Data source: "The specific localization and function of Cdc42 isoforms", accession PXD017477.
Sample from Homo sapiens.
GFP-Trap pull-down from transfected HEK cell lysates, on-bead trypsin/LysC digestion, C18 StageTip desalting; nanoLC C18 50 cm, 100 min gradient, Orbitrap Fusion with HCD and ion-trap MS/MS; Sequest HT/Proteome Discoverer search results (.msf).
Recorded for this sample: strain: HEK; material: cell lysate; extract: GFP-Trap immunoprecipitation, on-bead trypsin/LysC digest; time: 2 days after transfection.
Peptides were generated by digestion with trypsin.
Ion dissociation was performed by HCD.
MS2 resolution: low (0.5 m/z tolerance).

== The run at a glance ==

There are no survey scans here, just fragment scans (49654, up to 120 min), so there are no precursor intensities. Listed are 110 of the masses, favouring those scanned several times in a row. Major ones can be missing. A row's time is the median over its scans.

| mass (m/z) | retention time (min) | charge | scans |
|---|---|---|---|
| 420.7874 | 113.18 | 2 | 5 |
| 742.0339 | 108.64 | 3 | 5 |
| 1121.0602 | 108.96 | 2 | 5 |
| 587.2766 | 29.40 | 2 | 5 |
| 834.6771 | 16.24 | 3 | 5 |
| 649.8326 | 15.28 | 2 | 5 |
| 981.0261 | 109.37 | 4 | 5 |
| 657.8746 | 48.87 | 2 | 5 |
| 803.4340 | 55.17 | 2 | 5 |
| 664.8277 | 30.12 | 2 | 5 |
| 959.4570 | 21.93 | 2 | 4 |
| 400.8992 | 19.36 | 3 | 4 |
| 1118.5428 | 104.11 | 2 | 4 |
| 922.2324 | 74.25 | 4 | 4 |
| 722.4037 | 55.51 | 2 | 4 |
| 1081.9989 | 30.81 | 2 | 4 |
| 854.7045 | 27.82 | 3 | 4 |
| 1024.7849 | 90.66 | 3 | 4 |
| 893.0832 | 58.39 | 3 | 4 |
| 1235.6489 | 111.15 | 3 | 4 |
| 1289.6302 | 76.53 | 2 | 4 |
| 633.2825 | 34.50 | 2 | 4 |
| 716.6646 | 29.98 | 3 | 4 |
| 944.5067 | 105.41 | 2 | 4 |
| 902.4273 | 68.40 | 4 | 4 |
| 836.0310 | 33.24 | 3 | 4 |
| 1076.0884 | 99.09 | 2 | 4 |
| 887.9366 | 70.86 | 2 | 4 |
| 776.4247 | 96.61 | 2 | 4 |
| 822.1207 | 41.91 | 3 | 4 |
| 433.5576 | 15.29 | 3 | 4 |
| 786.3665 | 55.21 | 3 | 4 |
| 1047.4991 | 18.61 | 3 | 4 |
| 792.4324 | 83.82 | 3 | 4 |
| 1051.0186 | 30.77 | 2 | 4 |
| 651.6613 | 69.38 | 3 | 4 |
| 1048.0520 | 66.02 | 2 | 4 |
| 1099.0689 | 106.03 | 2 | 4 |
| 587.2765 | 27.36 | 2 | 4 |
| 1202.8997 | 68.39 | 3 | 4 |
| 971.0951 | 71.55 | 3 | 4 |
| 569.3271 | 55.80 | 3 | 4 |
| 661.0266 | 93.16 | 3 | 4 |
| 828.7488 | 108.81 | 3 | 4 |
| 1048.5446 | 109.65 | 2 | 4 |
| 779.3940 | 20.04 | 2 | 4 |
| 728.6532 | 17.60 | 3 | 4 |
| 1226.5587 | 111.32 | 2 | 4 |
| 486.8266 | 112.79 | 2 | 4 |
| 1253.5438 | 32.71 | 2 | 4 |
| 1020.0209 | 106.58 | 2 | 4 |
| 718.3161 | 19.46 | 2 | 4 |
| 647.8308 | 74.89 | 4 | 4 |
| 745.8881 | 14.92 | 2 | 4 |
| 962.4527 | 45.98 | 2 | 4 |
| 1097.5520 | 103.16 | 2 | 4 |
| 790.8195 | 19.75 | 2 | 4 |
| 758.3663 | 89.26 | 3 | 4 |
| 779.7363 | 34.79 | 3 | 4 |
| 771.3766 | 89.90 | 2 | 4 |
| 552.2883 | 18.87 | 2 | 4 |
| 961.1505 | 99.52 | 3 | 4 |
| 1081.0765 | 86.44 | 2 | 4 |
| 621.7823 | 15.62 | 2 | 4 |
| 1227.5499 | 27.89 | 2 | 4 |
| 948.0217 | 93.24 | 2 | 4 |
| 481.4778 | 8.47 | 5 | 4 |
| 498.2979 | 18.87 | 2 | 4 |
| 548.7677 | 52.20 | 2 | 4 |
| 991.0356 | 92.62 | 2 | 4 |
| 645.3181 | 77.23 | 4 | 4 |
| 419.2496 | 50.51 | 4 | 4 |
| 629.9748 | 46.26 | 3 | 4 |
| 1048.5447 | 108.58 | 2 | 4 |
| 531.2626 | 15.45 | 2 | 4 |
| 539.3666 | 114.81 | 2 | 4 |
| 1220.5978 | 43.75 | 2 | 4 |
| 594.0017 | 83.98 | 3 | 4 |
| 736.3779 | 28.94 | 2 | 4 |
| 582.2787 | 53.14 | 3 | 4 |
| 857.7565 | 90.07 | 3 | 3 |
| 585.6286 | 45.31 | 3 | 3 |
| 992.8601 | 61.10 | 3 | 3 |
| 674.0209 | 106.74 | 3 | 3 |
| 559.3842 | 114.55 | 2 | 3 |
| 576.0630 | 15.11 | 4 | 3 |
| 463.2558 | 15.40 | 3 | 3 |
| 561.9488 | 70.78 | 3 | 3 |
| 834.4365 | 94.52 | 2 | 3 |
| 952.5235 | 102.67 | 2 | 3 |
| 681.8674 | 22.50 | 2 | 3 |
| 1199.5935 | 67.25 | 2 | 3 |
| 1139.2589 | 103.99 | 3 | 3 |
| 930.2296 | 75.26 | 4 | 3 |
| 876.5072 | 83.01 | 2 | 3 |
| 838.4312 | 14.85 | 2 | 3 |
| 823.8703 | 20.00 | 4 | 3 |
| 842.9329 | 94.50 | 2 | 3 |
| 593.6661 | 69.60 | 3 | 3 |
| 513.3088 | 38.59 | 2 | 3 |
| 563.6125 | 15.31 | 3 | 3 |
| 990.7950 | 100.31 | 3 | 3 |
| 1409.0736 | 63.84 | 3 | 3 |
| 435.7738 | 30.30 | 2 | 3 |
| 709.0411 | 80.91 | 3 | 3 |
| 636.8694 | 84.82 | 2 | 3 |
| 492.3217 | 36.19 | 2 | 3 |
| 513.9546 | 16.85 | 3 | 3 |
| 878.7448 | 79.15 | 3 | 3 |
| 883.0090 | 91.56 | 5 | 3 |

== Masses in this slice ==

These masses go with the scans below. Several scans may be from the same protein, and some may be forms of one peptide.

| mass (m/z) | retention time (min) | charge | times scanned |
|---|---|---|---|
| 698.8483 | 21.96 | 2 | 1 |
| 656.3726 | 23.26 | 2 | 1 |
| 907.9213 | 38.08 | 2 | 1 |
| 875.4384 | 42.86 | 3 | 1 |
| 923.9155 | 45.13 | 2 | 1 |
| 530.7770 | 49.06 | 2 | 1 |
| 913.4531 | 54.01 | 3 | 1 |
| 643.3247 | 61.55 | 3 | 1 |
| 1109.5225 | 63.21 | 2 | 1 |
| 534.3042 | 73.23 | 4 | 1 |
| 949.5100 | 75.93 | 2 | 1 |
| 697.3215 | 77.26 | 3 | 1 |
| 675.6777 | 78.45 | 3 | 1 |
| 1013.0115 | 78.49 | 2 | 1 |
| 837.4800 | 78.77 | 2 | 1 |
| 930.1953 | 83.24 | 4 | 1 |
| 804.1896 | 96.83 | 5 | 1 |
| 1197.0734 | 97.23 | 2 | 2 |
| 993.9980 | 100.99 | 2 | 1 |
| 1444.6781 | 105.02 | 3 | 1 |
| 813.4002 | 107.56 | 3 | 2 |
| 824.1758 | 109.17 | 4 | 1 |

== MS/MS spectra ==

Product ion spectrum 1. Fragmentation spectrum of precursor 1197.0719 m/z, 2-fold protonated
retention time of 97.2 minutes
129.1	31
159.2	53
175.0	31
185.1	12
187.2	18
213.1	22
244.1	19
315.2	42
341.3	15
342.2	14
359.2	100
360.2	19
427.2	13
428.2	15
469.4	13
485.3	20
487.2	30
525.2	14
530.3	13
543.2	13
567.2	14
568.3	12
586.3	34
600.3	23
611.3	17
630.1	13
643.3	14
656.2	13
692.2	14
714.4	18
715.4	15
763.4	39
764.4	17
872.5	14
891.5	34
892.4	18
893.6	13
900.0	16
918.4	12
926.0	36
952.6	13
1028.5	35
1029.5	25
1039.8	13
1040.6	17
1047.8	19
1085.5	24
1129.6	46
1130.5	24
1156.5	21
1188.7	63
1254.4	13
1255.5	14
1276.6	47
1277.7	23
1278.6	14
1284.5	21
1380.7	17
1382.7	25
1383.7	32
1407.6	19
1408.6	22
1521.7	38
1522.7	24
Suggested sequence: AGWLDSELNMFTHQYLQPSR
Conf.: 0.99
Protein: Mitofusin-2 (MFN2, O95140)
Assigned peaks:
359.2  y3
159.2  immonium W
1276.6  y10
1129.6  y9
315.2  b3
763.4  y6
1521.7  y12
926.0  y15²⁺
1028.5  y8
891.5  y7
129.1  b2
175.0  y1
487.2  y4
1029.5  y8 13C
1130.5  y9 13C
1522.7  y12 13C
1277.7  y10 13C
600.3  y5
360.2  y3 13C
1407.6  y11
244.1  y2-H2O
892.4  y7 13C
764.4  y6 13C
428.2  b4
341.3  y3-H2O
872.5  b8
525.2  b5-H2O
543.2  b5

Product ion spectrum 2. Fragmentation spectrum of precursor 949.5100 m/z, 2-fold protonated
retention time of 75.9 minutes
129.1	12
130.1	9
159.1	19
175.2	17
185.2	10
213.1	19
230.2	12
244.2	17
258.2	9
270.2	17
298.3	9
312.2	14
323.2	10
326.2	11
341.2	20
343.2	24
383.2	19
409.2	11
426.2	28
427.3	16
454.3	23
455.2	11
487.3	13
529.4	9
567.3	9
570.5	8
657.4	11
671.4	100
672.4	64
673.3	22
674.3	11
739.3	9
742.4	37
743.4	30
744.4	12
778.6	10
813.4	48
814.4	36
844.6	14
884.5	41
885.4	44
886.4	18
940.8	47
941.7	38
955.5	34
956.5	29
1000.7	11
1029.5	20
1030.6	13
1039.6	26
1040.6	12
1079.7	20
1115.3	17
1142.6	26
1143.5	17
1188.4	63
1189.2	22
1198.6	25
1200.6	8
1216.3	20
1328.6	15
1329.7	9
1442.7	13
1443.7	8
Suggested sequence: QDVLNWLNEEKIIQR
Conf.: 0.99
Protein: Serine/threonine-protein phosphatase 6 regulatory subunit 3 (PPP6R3, Q5H9R7)
Assigned peaks:
940.8  parent-H2O²⁺
885.4  y14²⁺
1142.6  y9
343.2  b3
1029.5  y8
159.1  immonium W
244.2  b2
175.2  y1
1143.5  y9 13C
1328.6  y10
1030.6  y8 13C
1442.7  y11
326.2  b3-NH3
657.4  y5
778.6  y12²⁺
739.3  b6-NH3
529.4  y4
1329.7  y10 13C
1443.7  y11 13C
570.5  b5

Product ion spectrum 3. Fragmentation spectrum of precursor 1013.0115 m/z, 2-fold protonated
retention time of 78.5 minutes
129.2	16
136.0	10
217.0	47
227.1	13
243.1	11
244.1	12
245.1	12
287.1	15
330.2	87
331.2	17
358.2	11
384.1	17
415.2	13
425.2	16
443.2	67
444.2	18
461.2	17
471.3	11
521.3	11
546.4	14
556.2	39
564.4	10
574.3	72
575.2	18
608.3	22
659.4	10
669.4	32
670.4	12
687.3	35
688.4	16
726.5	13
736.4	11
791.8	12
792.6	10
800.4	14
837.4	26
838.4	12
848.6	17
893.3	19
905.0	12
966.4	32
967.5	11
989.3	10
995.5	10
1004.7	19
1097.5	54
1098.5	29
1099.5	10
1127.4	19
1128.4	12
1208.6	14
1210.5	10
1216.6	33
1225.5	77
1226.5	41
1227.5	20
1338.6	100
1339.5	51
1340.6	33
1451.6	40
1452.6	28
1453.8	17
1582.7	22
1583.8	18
Suggested sequence: SELLMIIQMETQSSMRK
Conf.: 0.99
Protein: Importin-5 (IPO5, O00410)
Assigned peaks:
1338.6  y11
330.2  b3
1225.5  y10
574.3  b5
443.2  b4
1097.5  y9
1339.5  y11 13C
217.0  b2
1226.5  y10 13C
1451.6  y12
556.2  b5-H2O
687.3  b6
966.4  y8
669.4  b6-H2O
1098.5  y9 13C
1452.6  y12 13C
837.4  y7
608.3  y5
1582.7  y13
1583.8  y13 13C
444.2  b4 13C
575.2  b5 13C
848.6  y14²⁺
425.2  b4-H2O
129.2  y1-H2O
688.4  b6 13C
800.4  b7
726.5  y12²⁺
415.2  a4
905.0  y15²⁺
838.4  y7 13C
670.4  b6-H2O 13C
791.8  y13²⁺
967.5  y8 13C
736.4  y6
521.3  y4
659.4  a6

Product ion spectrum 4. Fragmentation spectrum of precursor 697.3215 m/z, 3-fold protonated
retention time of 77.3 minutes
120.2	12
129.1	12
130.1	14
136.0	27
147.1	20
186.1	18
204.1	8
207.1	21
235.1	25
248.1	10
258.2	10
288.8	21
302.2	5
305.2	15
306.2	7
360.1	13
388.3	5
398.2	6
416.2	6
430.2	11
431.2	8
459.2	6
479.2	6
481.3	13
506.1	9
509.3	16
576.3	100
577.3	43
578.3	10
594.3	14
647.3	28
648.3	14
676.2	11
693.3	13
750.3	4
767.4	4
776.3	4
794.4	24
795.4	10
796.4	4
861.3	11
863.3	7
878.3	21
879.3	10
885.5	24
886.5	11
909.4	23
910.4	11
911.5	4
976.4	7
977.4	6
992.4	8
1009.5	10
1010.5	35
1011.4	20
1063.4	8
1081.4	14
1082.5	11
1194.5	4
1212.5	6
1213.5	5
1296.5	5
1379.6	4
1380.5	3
Suggested sequence: YAACNAVGQMATDFAPGFQK
Conf.: 0.90
Protein: Importin-5 (IPO5, O00410)
Assigned peaks:
576.3  y5
577.3  y5 13C
1010.5  y9
647.3  y6
136.0  immonium Y
235.1  b2
794.4  y7
909.4  y8
878.3  b9
207.1  a2
288.8  y5²⁺
147.1  y1
1011.4  y9 13C
1081.4  y10
648.3  y6 13C
594.3  b6
130.1  y1-NH3
693.3  b7
129.1  y1-H2O
861.3  b9-NH3
910.4  y8 13C
676.2  b7-NH3
1082.5  y10 13C
879.3  b9 13C
258.2  y2-NH3
1009.5  b10
795.4  y7 13C
506.1  b5-NH3
1063.4  b11-NH3 or y10-H2O
479.2  y4
1212.5  y11
1213.5  y11 13C
1296.5  b13
1379.6  y13-H2O
1194.5  y11-H2O
776.3  y7-H2O
750.3  b8
1380.5  y13-H2O 13C

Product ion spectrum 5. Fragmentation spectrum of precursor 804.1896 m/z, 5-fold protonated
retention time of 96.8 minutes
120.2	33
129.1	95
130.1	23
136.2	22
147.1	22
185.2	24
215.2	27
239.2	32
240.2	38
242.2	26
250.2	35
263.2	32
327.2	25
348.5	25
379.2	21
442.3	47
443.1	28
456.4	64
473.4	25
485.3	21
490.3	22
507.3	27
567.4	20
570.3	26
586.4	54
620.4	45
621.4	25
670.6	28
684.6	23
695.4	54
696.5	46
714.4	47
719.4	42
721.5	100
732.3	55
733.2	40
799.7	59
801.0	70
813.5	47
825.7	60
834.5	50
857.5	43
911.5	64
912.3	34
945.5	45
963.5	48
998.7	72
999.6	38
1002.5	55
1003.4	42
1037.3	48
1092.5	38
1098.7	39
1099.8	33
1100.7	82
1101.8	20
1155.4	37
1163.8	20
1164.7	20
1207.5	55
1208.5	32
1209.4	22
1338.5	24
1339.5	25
Suggested sequence: FDLHSSSHIDTLLEREDVTLKELMDEEDVLQECK
Conf.: 0.90
Protein: Serine/threonine-protein phosphatase 6 regulatory subunit 3 (PPP6R3, Q5H9R7)
Assigned peaks:
129.1  y1-H2O
998.7  b17²⁺ or y25³⁺
801.0  parent-H2O⁵⁺
456.4  b8²⁺
911.5  b8 or y15²⁺
1207.5  y10
834.5  y7
963.5  y8
813.5  b21³⁺
620.4  y5
719.4  y6
1098.7  b19²⁺
1092.5  y9
1155.4  b20²⁺
250.2  y2
120.2  immonium F
263.2  b2
1208.5  y10 13C
507.3  y4
570.3  b10²⁺
1338.5  y11
490.3  y4-NH3
147.1  y1
485.3  a4
379.2  y3

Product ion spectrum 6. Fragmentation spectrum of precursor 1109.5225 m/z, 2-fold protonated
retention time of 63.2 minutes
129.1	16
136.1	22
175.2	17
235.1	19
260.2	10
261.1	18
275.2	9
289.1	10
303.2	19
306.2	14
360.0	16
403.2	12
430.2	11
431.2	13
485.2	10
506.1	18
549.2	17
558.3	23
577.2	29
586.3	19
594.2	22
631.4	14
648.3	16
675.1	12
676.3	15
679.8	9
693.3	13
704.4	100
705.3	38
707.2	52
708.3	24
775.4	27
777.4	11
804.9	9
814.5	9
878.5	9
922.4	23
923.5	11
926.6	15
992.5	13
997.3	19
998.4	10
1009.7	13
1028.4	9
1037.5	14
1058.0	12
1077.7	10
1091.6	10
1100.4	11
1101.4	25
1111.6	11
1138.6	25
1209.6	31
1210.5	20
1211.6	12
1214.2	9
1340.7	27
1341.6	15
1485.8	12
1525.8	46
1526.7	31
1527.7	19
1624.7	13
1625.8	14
Against scan 4, the neutral mass is about 128.09 Da heavier. Recurring here: that scan's b2, b6, b7 and b9. Moved by the same mass: that scan's y1 to 275.2 (y2 here), y5 to 704.4 (y6 here), y6 to 775.4 (y7 here), y7 to 922.4 (y8 here), y8 to 1037.5 (y9 here).
Suggested sequence: YAACNAVGQMATDFAPGFQKK
Conf.: 0.90
Protein: Importin-5 (IPO5, O00410)
Assigned peaks:
704.4  y6
1525.8  y14
705.3  y6 13C
1209.6  y11
1526.7  y14 13C
577.2  b6-NH3
1340.7  y12
775.4  y7
1138.6  y10
922.4  y8
594.2  b6
1210.5  y11 13C
235.1  b2
506.1  b5-NH3
129.1  y1-H2O
1341.6  y12 13C
676.3  b7-NH3
306.2  b3
1625.8  y15 13C
1037.5  y9
1624.7  y15
693.3  b7
992.5  y19²⁺
403.2  y3
1100.4  parent-H2O²⁺
923.5  y8 13C
878.5  b9
275.2  y2

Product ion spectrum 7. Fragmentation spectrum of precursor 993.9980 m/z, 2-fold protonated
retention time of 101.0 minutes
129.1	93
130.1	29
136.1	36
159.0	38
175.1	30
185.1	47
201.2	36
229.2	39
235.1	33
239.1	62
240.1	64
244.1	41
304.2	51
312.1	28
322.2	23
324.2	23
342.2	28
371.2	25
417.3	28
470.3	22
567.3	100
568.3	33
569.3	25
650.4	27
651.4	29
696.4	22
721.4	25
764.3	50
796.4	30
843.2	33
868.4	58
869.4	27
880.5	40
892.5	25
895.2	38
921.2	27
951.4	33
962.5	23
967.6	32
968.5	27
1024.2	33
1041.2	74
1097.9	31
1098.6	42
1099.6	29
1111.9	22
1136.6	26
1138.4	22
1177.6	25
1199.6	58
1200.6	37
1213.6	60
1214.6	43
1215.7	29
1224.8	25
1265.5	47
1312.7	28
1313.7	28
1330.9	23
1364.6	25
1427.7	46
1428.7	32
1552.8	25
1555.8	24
Suggested sequence: SFSLTSVELQMLTNSCVK
Conf.: 0.90
Protein: Breakpoint cluster region protein (BCR, P11274)
Assigned peaks:
129.1  y1-H2O
764.3  y7
1265.5  y11
895.2  y8
235.1  b2
651.4  y6
417.3  b4-H2O
1136.6  y10
1552.8  y14
1364.6  y12
322.2  b3

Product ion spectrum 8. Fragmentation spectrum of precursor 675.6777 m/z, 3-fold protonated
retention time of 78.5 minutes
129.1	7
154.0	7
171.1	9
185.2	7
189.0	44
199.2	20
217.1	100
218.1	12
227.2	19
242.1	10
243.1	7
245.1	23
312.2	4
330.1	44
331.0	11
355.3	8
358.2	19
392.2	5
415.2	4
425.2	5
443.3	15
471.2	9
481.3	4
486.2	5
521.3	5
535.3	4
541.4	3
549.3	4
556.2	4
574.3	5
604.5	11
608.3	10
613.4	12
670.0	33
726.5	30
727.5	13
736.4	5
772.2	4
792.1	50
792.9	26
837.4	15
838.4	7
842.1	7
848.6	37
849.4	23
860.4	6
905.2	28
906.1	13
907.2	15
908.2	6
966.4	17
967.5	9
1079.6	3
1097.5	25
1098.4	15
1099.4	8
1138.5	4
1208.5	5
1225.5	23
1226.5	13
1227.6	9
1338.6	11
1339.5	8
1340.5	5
Same neutral mass as scan 3, at another charge and at about the same time. Shared peaks include scan 3's y8, y9, y10, y11, y12²⁺, y13²⁺, y14²⁺ and y15²⁺.
Suggested sequence: SELLMIIQMETQSSMRK
Conf.: 0.99
Protein: Importin-5 (IPO5, O00410)
Assigned peaks:
217.1  b2
792.1  y13²⁺
189.0  a2
330.1  b3
848.6  y14²⁺
726.5  y12²⁺
905.2  y15²⁺
1097.5  y9
1225.5  y10
966.4  y8
1098.4  y9 13C
443.3  b4
837.4  y7
1226.5  y10 13C
613.4  y10²⁺
1338.6  y11
608.3  y5
967.5  y8 13C
1339.5  y11 13C
838.4  y7 13C
129.1  y1-H2O
1208.5  y10-NH3
736.4  y6
521.3  y4
425.2  b4-H2O
574.3  b5
415.2  a4
556.2  b5-H2O
549.3  y9²⁺
312.2  b3-H2O
1079.6  y9-H2O

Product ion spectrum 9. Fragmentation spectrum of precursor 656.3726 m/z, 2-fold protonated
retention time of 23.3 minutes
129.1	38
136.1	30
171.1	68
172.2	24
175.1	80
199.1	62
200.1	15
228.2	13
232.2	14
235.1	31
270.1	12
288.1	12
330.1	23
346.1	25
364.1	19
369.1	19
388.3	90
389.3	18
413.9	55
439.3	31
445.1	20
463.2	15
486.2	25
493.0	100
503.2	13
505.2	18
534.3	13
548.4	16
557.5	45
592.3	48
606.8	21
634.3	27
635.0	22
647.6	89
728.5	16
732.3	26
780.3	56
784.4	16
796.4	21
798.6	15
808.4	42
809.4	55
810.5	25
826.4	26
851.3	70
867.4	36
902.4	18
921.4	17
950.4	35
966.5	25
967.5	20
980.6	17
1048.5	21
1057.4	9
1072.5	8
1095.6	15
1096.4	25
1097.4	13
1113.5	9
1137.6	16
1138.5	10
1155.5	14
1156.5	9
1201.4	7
Suggested sequence: VVEGTPLIDGRR
Conf.: 0.99
Protein: Delta(14)-sterol reductase LBR (LBR, Q14739)
Assigned peaks:
493.0  y9²⁺
388.3  y3
647.6  parent-H2O²⁺
175.1  y1
171.1  a2
199.1  b2
413.9  y7²⁺
809.4  b8
557.5  y10²⁺
826.4  y7
810.5  b8 13C
486.2  b5
606.8  y11²⁺
389.3  y3 13C
1137.6  b11
1095.6  y10-H2O
503.2  y4
1138.5  b11 13C
1113.5  y10

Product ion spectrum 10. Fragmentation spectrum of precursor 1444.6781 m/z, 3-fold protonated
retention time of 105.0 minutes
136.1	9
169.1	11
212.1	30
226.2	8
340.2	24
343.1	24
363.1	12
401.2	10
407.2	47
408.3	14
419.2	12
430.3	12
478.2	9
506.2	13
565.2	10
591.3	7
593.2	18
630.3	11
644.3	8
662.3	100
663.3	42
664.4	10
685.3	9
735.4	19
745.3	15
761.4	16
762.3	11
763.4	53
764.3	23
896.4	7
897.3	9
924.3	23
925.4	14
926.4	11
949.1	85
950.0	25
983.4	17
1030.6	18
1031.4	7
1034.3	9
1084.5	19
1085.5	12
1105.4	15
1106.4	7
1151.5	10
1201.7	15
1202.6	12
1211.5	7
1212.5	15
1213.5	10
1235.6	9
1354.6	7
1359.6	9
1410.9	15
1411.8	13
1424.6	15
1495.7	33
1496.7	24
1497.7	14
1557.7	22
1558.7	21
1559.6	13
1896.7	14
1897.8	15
Suggested sequence: none found

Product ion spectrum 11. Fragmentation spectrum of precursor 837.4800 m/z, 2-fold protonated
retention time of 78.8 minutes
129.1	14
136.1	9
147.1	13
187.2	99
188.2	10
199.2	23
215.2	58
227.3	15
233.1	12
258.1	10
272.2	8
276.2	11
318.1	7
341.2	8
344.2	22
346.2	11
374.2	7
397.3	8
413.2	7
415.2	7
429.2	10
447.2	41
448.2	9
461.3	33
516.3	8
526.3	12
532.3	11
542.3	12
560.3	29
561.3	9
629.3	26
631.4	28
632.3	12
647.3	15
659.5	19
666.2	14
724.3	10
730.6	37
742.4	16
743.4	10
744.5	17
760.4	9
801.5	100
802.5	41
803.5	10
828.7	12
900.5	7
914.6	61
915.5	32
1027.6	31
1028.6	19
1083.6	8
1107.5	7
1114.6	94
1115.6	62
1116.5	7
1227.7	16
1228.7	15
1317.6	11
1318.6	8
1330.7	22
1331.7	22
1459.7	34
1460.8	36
Suggested sequence: TIECISLIGLAVGKEK
Conf.: 0.90
Protein: Importin-5 (IPO5, O00410)
Assigned peaks:
801.5  y8
187.2  a2
1114.6  y11 or b11
914.6  y9
215.2  b2
802.5  y8 13C
447.2  b4
730.6  y14²⁺
1460.8  y14 13C
1459.7  y14
461.3  y4
915.5  y9 13C
1027.6  y10
560.3  b5 or y5
631.4  y6
629.3  b6-H2O
1330.7  y13
344.2  b3
1331.7  y13 13C
1028.6  y10 13C
744.5  y7
742.4  b7-H2O
1227.7  y12
647.3  b6
1228.7  y12 13C
666.2  y13²⁺
129.1  y1-H2O
147.1  y1
542.3  b5-H2O
828.7  parent-H2O²⁺
632.3  y6 13C
532.3  a5
276.2  y2
429.2  b4-H2O
743.4  b7-H2O 13C
258.1  y2-H2O
448.2  b4 13C
760.4  b7

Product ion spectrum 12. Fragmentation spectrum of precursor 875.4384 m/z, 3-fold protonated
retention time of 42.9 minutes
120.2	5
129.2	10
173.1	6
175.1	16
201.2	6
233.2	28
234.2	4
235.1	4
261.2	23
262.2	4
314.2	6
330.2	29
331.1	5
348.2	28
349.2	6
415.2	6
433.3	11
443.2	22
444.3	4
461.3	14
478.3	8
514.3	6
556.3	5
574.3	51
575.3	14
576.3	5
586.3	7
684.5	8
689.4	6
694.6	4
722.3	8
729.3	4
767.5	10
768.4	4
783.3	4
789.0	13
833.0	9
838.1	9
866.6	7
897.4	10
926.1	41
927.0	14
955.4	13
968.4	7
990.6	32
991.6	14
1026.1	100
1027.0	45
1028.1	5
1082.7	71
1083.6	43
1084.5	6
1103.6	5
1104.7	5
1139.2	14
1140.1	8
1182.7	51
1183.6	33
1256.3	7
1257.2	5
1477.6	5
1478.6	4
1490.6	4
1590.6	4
Suggested sequence: IFSIIAEGEMHEAIKHEDPCAKR
Conf.: 0.90
Protein: Importin-5 (IPO5, O00410)
Assigned peaks:
1026.1  y18²⁺ or b18²⁺
1082.7  y19²⁺
1182.7  y21²⁺
574.3  y5 or b5
926.1  y16²⁺
990.6  y17²⁺
330.2  b3-H2O
233.2  a2
348.2  b3
261.2  b2
443.2  b4-H2O
175.1  y1
461.3  b4
1139.2  y20²⁺
789.0  y21³⁺
955.4  y8
433.3  a4
897.4  y15²⁺
767.5  y13²⁺
833.0  y14²⁺
838.1  y22³⁺
478.3  y8²⁺
968.4  b17²⁺
1256.3  y22²⁺
689.4  y6
444.3  b4-H2O 13C

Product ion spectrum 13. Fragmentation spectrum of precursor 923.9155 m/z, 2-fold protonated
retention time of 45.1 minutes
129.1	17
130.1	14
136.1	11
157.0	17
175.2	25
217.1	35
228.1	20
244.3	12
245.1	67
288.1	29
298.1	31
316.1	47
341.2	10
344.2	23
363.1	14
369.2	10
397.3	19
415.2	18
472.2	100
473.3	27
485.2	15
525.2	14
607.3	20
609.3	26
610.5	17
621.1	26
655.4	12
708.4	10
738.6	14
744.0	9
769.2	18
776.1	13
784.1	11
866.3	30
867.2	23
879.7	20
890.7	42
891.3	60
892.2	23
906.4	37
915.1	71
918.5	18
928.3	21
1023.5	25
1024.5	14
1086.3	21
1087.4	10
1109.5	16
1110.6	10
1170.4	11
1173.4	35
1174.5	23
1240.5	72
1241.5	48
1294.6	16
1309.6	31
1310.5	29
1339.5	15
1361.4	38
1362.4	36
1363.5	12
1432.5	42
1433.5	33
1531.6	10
Suggested sequence: M[+15.9949]LVQCM[+15.9949]QDQEHPSIR
Conf.: 0.90
Protein: Importin-5 (IPO5, O00410)
Assigned peaks:
472.2  y4
915.1  parent-H2O²⁺
866.3  y7 or b7
288.1  y2
473.3  y4 13C
609.3  y5
175.2  y1
157.0  y1-H2O
1109.5  y9
1110.6  y9 13C
1531.6  a13

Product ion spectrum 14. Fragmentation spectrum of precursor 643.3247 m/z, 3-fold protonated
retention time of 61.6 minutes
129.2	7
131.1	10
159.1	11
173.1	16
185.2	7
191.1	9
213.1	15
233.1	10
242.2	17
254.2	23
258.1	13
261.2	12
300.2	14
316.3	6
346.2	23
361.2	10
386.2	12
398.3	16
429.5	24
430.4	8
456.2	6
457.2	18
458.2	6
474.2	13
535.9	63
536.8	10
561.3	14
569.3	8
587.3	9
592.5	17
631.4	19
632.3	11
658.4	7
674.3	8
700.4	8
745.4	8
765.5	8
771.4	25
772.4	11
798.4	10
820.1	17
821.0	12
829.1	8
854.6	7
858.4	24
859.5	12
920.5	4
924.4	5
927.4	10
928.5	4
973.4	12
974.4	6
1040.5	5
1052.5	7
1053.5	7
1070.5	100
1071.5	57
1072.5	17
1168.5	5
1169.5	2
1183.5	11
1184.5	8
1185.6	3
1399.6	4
Suggested sequence: ASIQECILPDSPLYHNK
Conf.: 0.90
Protein: Sphingomyelin phosphodiesterase 4 (SMPD4, Q9NXE4)
Assigned peaks:
1070.5  y9 or b10
535.9  y9²⁺ or b10²⁺
771.4  y6
858.4  y7 or b8
254.2  b3-H2O
592.5  y10²⁺
820.1  y14-H2O²⁺
398.3  y3
561.3  y4
261.2  y2
386.2  y6²⁺
973.4  y8
159.1  b2
1183.5  y10
772.4  y6 13C
131.1  a2 or y2²⁺
1184.5  y10 13C
674.3  y5
745.4  b7
700.4  y12²⁺
829.1  y14²⁺
129.2  y1-H2O
974.4  y8 13C
1399.6  y12

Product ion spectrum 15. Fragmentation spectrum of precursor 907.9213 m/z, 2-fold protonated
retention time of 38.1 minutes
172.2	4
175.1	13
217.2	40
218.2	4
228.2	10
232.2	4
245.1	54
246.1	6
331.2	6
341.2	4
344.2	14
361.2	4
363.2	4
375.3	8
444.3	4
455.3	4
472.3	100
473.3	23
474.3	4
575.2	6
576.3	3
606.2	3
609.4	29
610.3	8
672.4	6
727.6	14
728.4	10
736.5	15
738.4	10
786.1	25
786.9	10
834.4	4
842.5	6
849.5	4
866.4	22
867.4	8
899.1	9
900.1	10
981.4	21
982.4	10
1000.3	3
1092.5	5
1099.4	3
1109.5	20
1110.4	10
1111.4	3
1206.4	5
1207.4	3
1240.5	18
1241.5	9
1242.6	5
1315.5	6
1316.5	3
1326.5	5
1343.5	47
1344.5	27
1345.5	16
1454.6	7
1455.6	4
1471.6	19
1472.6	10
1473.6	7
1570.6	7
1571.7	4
Compared with scan 13, this peptide measures about 31.99 Da lighter. Recurring here: that scan's y1, y5 and y9.
Suggested sequence: MLVQCMQDQEHPSIR
Conf.: 0.90
Protein: Importin-5 (IPO5, O00410)
Assigned peaks:
472.3  y4 or b4
245.1  b2
1343.5  y11 or b11
217.2  a2
609.4  y5
786.1  y13²⁺
866.4  y7
981.4  y8
1109.5  y9
1471.6  y12
1240.5  y10
736.5  y12²⁺
344.2  b3
175.1  y1
1110.4  y9 13C
738.4  y6
1472.6  y12 13C
982.4  y8 13C
899.1  parent-H2O²⁺
1241.5  y10 13C
867.4  y7 13C
375.3  y3
610.3  y5 13C
1454.6  y12-NH3
1570.6  y13
575.2  b5
1315.5  a11
842.5  y14²⁺
1092.5  y9-NH3
1206.4  b10
834.4  b7
1571.7  y13 13C
849.5  y7-NH3
1455.6  y12-NH3 13C
444.3  a4
1207.4  b10 13C
576.3  b5 13C

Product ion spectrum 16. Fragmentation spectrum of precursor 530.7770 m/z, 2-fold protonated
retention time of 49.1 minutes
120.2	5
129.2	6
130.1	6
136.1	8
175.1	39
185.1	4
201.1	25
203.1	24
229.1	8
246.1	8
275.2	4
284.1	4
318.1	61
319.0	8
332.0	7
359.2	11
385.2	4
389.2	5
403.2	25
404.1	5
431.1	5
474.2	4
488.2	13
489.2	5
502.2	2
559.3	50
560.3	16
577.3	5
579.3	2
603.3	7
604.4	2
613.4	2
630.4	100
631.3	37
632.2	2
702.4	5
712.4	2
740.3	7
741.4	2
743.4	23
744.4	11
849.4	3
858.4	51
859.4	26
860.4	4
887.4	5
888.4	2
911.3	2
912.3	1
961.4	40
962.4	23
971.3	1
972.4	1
Suggested sequence: VCDIAAELAR
Conf.: 0.90
Protein: Importin-5 (IPO5, O00410)
Assigned peaks:
630.4  y6
318.1  b3
858.4  y8
559.3  y5
961.4  y9
175.1  y1 or a2
631.3  y6 13C
859.4  y8 13C
403.2  a4
203.1  b2
962.4  y9 13C
743.4  y7
560.3  y5 13C
488.2  y4
744.4  y7 13C
359.2  y3
246.1  y2
229.1  y2-NH3
431.1  b4
702.4  b7
489.2  y4 13C
185.1  b2-H2O
474.2  a5
613.4  y6-NH3
502.2  b5

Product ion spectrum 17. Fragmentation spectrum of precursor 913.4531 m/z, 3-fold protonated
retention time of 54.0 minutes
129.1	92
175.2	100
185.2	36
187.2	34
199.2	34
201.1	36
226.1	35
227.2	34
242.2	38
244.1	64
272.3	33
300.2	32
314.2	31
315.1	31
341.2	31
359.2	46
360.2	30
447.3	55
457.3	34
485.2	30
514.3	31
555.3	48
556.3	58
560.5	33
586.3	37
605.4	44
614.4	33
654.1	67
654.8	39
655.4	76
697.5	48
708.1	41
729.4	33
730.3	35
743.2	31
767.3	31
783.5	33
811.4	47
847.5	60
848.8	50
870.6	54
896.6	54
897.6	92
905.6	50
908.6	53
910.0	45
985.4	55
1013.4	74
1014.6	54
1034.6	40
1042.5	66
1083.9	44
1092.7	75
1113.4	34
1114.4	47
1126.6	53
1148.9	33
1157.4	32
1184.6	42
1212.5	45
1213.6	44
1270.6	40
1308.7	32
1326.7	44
Suggested sequence: KENALVQMADANQAQLAMNHLSGQR
Conf.: 0.99
Protein: Polypyrimidine tract-binding protein 3 (PTBP3, O95758)
Assigned peaks:
175.2  y1
655.4  b6
1013.4  y9
1042.5  y19²⁺
556.3  b5
447.3  y4
1014.6  y9 13C
1126.6  y10
697.5  y6
811.4  y7
586.3  b11²⁺
783.5  b7
1148.9  y21²⁺
560.5  y5
360.2  y3

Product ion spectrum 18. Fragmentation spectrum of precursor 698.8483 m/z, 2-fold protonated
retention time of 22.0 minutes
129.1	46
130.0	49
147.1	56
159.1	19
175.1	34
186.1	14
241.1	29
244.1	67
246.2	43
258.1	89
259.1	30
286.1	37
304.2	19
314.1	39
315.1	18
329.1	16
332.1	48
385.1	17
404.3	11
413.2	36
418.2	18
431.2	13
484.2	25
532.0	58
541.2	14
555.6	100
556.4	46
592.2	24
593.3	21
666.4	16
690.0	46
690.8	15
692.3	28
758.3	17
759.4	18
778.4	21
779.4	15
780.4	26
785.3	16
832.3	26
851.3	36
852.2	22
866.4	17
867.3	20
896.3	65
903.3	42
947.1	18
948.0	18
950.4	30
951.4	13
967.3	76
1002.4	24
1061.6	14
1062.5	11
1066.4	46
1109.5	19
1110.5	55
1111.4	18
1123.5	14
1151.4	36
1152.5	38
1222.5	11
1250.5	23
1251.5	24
Suggested sequence: RFEECISQSAVK
Conf.: 0.90
Protein: Mitofusin-2 (MFN2, O95140)
Assigned peaks:
147.1  y1
690.0  parent-H2O²⁺
129.1  a1
246.2  y2
286.1  b2-H2O
1151.4  b10
1250.5  b11
778.4  b6
304.2  b2
418.2  y8²⁺
1123.5  a10
404.3  y4
1222.5  y11-H2O or a11

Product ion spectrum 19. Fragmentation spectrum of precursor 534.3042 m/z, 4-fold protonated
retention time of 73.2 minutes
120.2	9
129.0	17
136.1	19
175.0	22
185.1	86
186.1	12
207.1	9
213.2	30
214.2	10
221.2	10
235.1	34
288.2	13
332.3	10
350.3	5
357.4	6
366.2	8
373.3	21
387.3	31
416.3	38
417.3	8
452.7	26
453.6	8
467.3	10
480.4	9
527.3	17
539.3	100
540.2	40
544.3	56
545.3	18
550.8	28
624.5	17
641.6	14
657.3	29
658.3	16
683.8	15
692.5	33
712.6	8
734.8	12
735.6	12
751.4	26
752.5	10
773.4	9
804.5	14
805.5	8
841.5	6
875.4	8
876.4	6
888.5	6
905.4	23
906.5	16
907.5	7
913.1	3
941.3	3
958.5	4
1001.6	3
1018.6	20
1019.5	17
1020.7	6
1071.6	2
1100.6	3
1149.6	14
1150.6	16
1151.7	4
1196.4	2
Suggested sequence: LVPAVRDPHMLTFLQQLR
Conf.: 0.99
Protein: DALR anticodon-binding domain-containing protein 3 (DALRD3, Q5D0E6)
Assigned peaks:
185.1  a2
544.3  y4
416.3  y3
692.5  y11²⁺
213.2  b2
657.3  y5
751.4  b7
905.4  y7
175.0  y1
1018.6  y8
545.3  y4 13C
527.3  y4-NH3
906.5  y7 13C
1149.6  y9
641.6  y16³⁺
804.5  y6
288.2  y2
752.5  b7 13C
120.2  immonium F
480.4  b5
805.5  y6 13C
417.3  y3 13C
888.5  y7-NH3
913.1  y15²⁺
1001.6  y8-NH3

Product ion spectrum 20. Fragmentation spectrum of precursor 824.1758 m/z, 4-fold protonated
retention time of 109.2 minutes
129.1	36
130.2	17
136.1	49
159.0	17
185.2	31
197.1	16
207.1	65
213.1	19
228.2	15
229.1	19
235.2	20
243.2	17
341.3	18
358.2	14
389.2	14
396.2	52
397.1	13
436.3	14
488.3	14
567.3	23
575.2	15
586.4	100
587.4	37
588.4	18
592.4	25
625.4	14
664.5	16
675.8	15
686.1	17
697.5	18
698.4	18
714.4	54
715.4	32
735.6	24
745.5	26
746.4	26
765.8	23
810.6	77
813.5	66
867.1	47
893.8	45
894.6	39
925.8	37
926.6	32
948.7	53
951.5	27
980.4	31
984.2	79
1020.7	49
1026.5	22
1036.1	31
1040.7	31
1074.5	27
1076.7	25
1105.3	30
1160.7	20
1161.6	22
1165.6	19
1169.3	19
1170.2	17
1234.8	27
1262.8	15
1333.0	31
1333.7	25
Suggested sequence: SFPGLQPVMQELAYIGVLTKEDGEKETWK
Conf.: 0.99
Protein: Zinc finger and BTB domain-containing protein 40 (ZBTB40, Q9NUA8)
Assigned peaks:
984.2  y17²⁺
810.6  y14²⁺
207.1  a2
948.7  y16²⁺
136.1  immonium Y
1020.7  y27³⁺
867.1  y15²⁺
129.1  y1-H2O
1333.0  y23²⁺
1040.7  y18²⁺
1105.3  y19²⁺
1234.8  y21²⁺
235.2  b2
1169.3  y20²⁺
159.0  immonium W
664.5  b12²⁺
675.8  y11²⁺
625.4  y10²⁺
389.2  b4

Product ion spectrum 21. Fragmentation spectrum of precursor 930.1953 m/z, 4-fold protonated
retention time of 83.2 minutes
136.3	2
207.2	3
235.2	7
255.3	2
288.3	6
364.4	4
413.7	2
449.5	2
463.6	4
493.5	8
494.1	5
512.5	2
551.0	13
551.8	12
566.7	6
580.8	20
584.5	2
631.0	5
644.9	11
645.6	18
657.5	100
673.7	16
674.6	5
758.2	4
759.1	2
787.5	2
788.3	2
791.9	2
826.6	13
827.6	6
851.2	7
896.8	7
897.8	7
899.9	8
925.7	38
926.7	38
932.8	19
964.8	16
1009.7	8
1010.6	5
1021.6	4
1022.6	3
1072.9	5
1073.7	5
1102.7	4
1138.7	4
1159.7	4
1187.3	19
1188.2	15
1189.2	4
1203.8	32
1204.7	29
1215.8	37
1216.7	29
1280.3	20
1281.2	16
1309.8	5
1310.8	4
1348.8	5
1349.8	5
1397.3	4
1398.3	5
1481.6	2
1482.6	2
Suggested sequence: ALDRLQEVPHEGPMCDLLWSDPDDRGGWGISPR
Conf.: 0.90
Protein: Serine/threonine-protein phosphatase 2A catalytic subunit alpha isoform (PPP2CA, P67775) (or a close relative)
Assigned peaks:
925.7  b8
1215.8  y11
1203.8  b21²⁺
1216.7  y11 13C
1280.3  y23²⁺
580.8  b10²⁺
1187.3  y21²⁺
673.7  b12²⁺ or b18³⁺
826.6  b7
551.0  y10²⁺
644.9  b11²⁺
1009.7  b18²⁺
493.5  y9²⁺
896.8  b16²⁺
851.2  y15²⁺
827.6  b7 13C
1348.8  y24²⁺
1309.8  b23²⁺
1021.6  y18²⁺
1397.3  y25²⁺
1159.7  b10
463.6  b8²⁺
1102.7  b19²⁺
1138.7  y20²⁺
758.2  y14²⁺

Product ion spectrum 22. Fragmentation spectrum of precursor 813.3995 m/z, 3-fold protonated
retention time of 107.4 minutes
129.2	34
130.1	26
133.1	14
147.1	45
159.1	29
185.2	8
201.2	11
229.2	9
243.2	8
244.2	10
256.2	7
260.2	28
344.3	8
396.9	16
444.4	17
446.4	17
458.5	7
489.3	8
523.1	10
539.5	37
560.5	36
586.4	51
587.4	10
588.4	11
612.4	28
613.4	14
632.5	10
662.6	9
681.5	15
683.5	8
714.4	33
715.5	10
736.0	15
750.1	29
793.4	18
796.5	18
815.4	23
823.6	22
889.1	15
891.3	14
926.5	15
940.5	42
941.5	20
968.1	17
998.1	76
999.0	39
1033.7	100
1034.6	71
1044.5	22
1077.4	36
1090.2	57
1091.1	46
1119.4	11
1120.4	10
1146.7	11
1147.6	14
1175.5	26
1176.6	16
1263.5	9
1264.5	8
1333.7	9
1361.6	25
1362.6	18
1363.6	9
Suggested sequence: VRGPEYLTQMWHFMCDALIK
Conf.: 0.90
Protein: Importin-5 (IPO5, O00410)
Assigned peaks:
1033.7  b17²⁺
998.1  b16²⁺
1090.2  b18²⁺
147.1  y1
940.5  y8
539.5  y9²⁺
1077.4  y9
159.1  immonium W
750.1  b12²⁺
260.2  y2
1175.5  b10
1361.6  b11
815.4  b7
823.6  b13²⁺
1044.5  b9
941.5  y8 13C
793.4  y7
1362.6  b11 13C
444.4  y4
1176.6  b10 13C
889.1  b14²⁺
681.5  b11²⁺
588.4  b10²⁺
1146.7  b19²⁺
632.5  y10²⁺
523.1  b9²⁺
1263.5  y10
243.2  y2-NH3
1264.5  y10 13C
458.5  b8²⁺
256.2  b2

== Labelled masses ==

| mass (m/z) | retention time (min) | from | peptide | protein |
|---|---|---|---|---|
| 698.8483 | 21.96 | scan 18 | RFEECISQSAVK | MFN2 |
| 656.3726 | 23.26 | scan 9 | VVEGTPLIDGRR | LBR |
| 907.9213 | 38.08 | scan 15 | MLVQCMQDQEHPSIR | IPO5 |
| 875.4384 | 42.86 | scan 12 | IFSIIAEGEMHEAIKHEDPCAKR | IPO5 |
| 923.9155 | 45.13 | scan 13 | M[+15.9949]LVQCM[+15.9949]QDQEHPSIR | IPO5 |
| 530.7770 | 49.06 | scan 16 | VCDIAAELAR | IPO5 |
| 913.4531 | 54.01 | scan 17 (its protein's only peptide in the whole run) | KENALVQMADANQAQLAMNHLSGQR | PTBP3 (rests on one peptide) |
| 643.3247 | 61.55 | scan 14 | ASIQECILPDSPLYHNK | SMPD4 |
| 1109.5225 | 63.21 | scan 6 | YAACNAVGQMATDFAPGFQKK | IPO5 |
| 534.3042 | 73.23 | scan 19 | LVPAVRDPHMLTFLQQLR | DALRD3 |
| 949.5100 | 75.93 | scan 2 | QDVLNWLNEEKIIQR | PPP6R3 |
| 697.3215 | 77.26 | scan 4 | YAACNAVGQMATDFAPGFQK | IPO5 |
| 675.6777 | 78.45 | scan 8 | SELLMIIQMETQSSMRK | IPO5 |
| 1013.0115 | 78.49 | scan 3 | SELLMIIQMETQSSMRK | IPO5 |
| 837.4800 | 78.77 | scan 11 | TIECISLIGLAVGKEK | IPO5 |
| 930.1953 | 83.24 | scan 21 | ALDRLQEVPHEGPMCDLLWSDPDDRGGWGISPR | PPP2CA (or a close relative) |
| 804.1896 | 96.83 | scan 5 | FDLHSSSHIDTLLEREDVTLKELMDEEDVLQECK | PPP6R3 |
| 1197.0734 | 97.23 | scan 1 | AGWLDSELNMFTHQYLQPSR | MFN2 |
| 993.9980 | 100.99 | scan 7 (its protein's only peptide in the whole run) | SFSLTSVELQMLTNSCVK | BCR (rests on one peptide) |
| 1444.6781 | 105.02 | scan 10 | unassigned | - |
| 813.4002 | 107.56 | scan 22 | VRGPEYLTQMWHFMCDALIK | IPO5 |
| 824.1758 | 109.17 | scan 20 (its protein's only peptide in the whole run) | SFPGLQPVMQELAYIGVLTKEDGEKETWK | ZBTB40 (rests on one peptide) |

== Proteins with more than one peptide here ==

- Scans 1 and 18: 2 peptides of Mitofusin-2 (MFN2, O95140). These scans cover residues 344-355 and 738-757 of its 757 residues.
- Scans 2 and 5: 2 peptides of Serine/threonine-protein phosphatase 6 regulatory subunit 3 (PPP6R3, Q5H9R7). These scans cover residues 5-38 and 180-194 of its 873 residues.
- Scans 3, 4, 6, 8, 11, 12, 13, 15, 16 and 22: 8 peptides of Importin-5 (IPO5, O00410). These scans cover residues 91-107, 109-118, 176-190, 417-437, 557-572, 736-755 and 1038-1060 of its 1097 residues.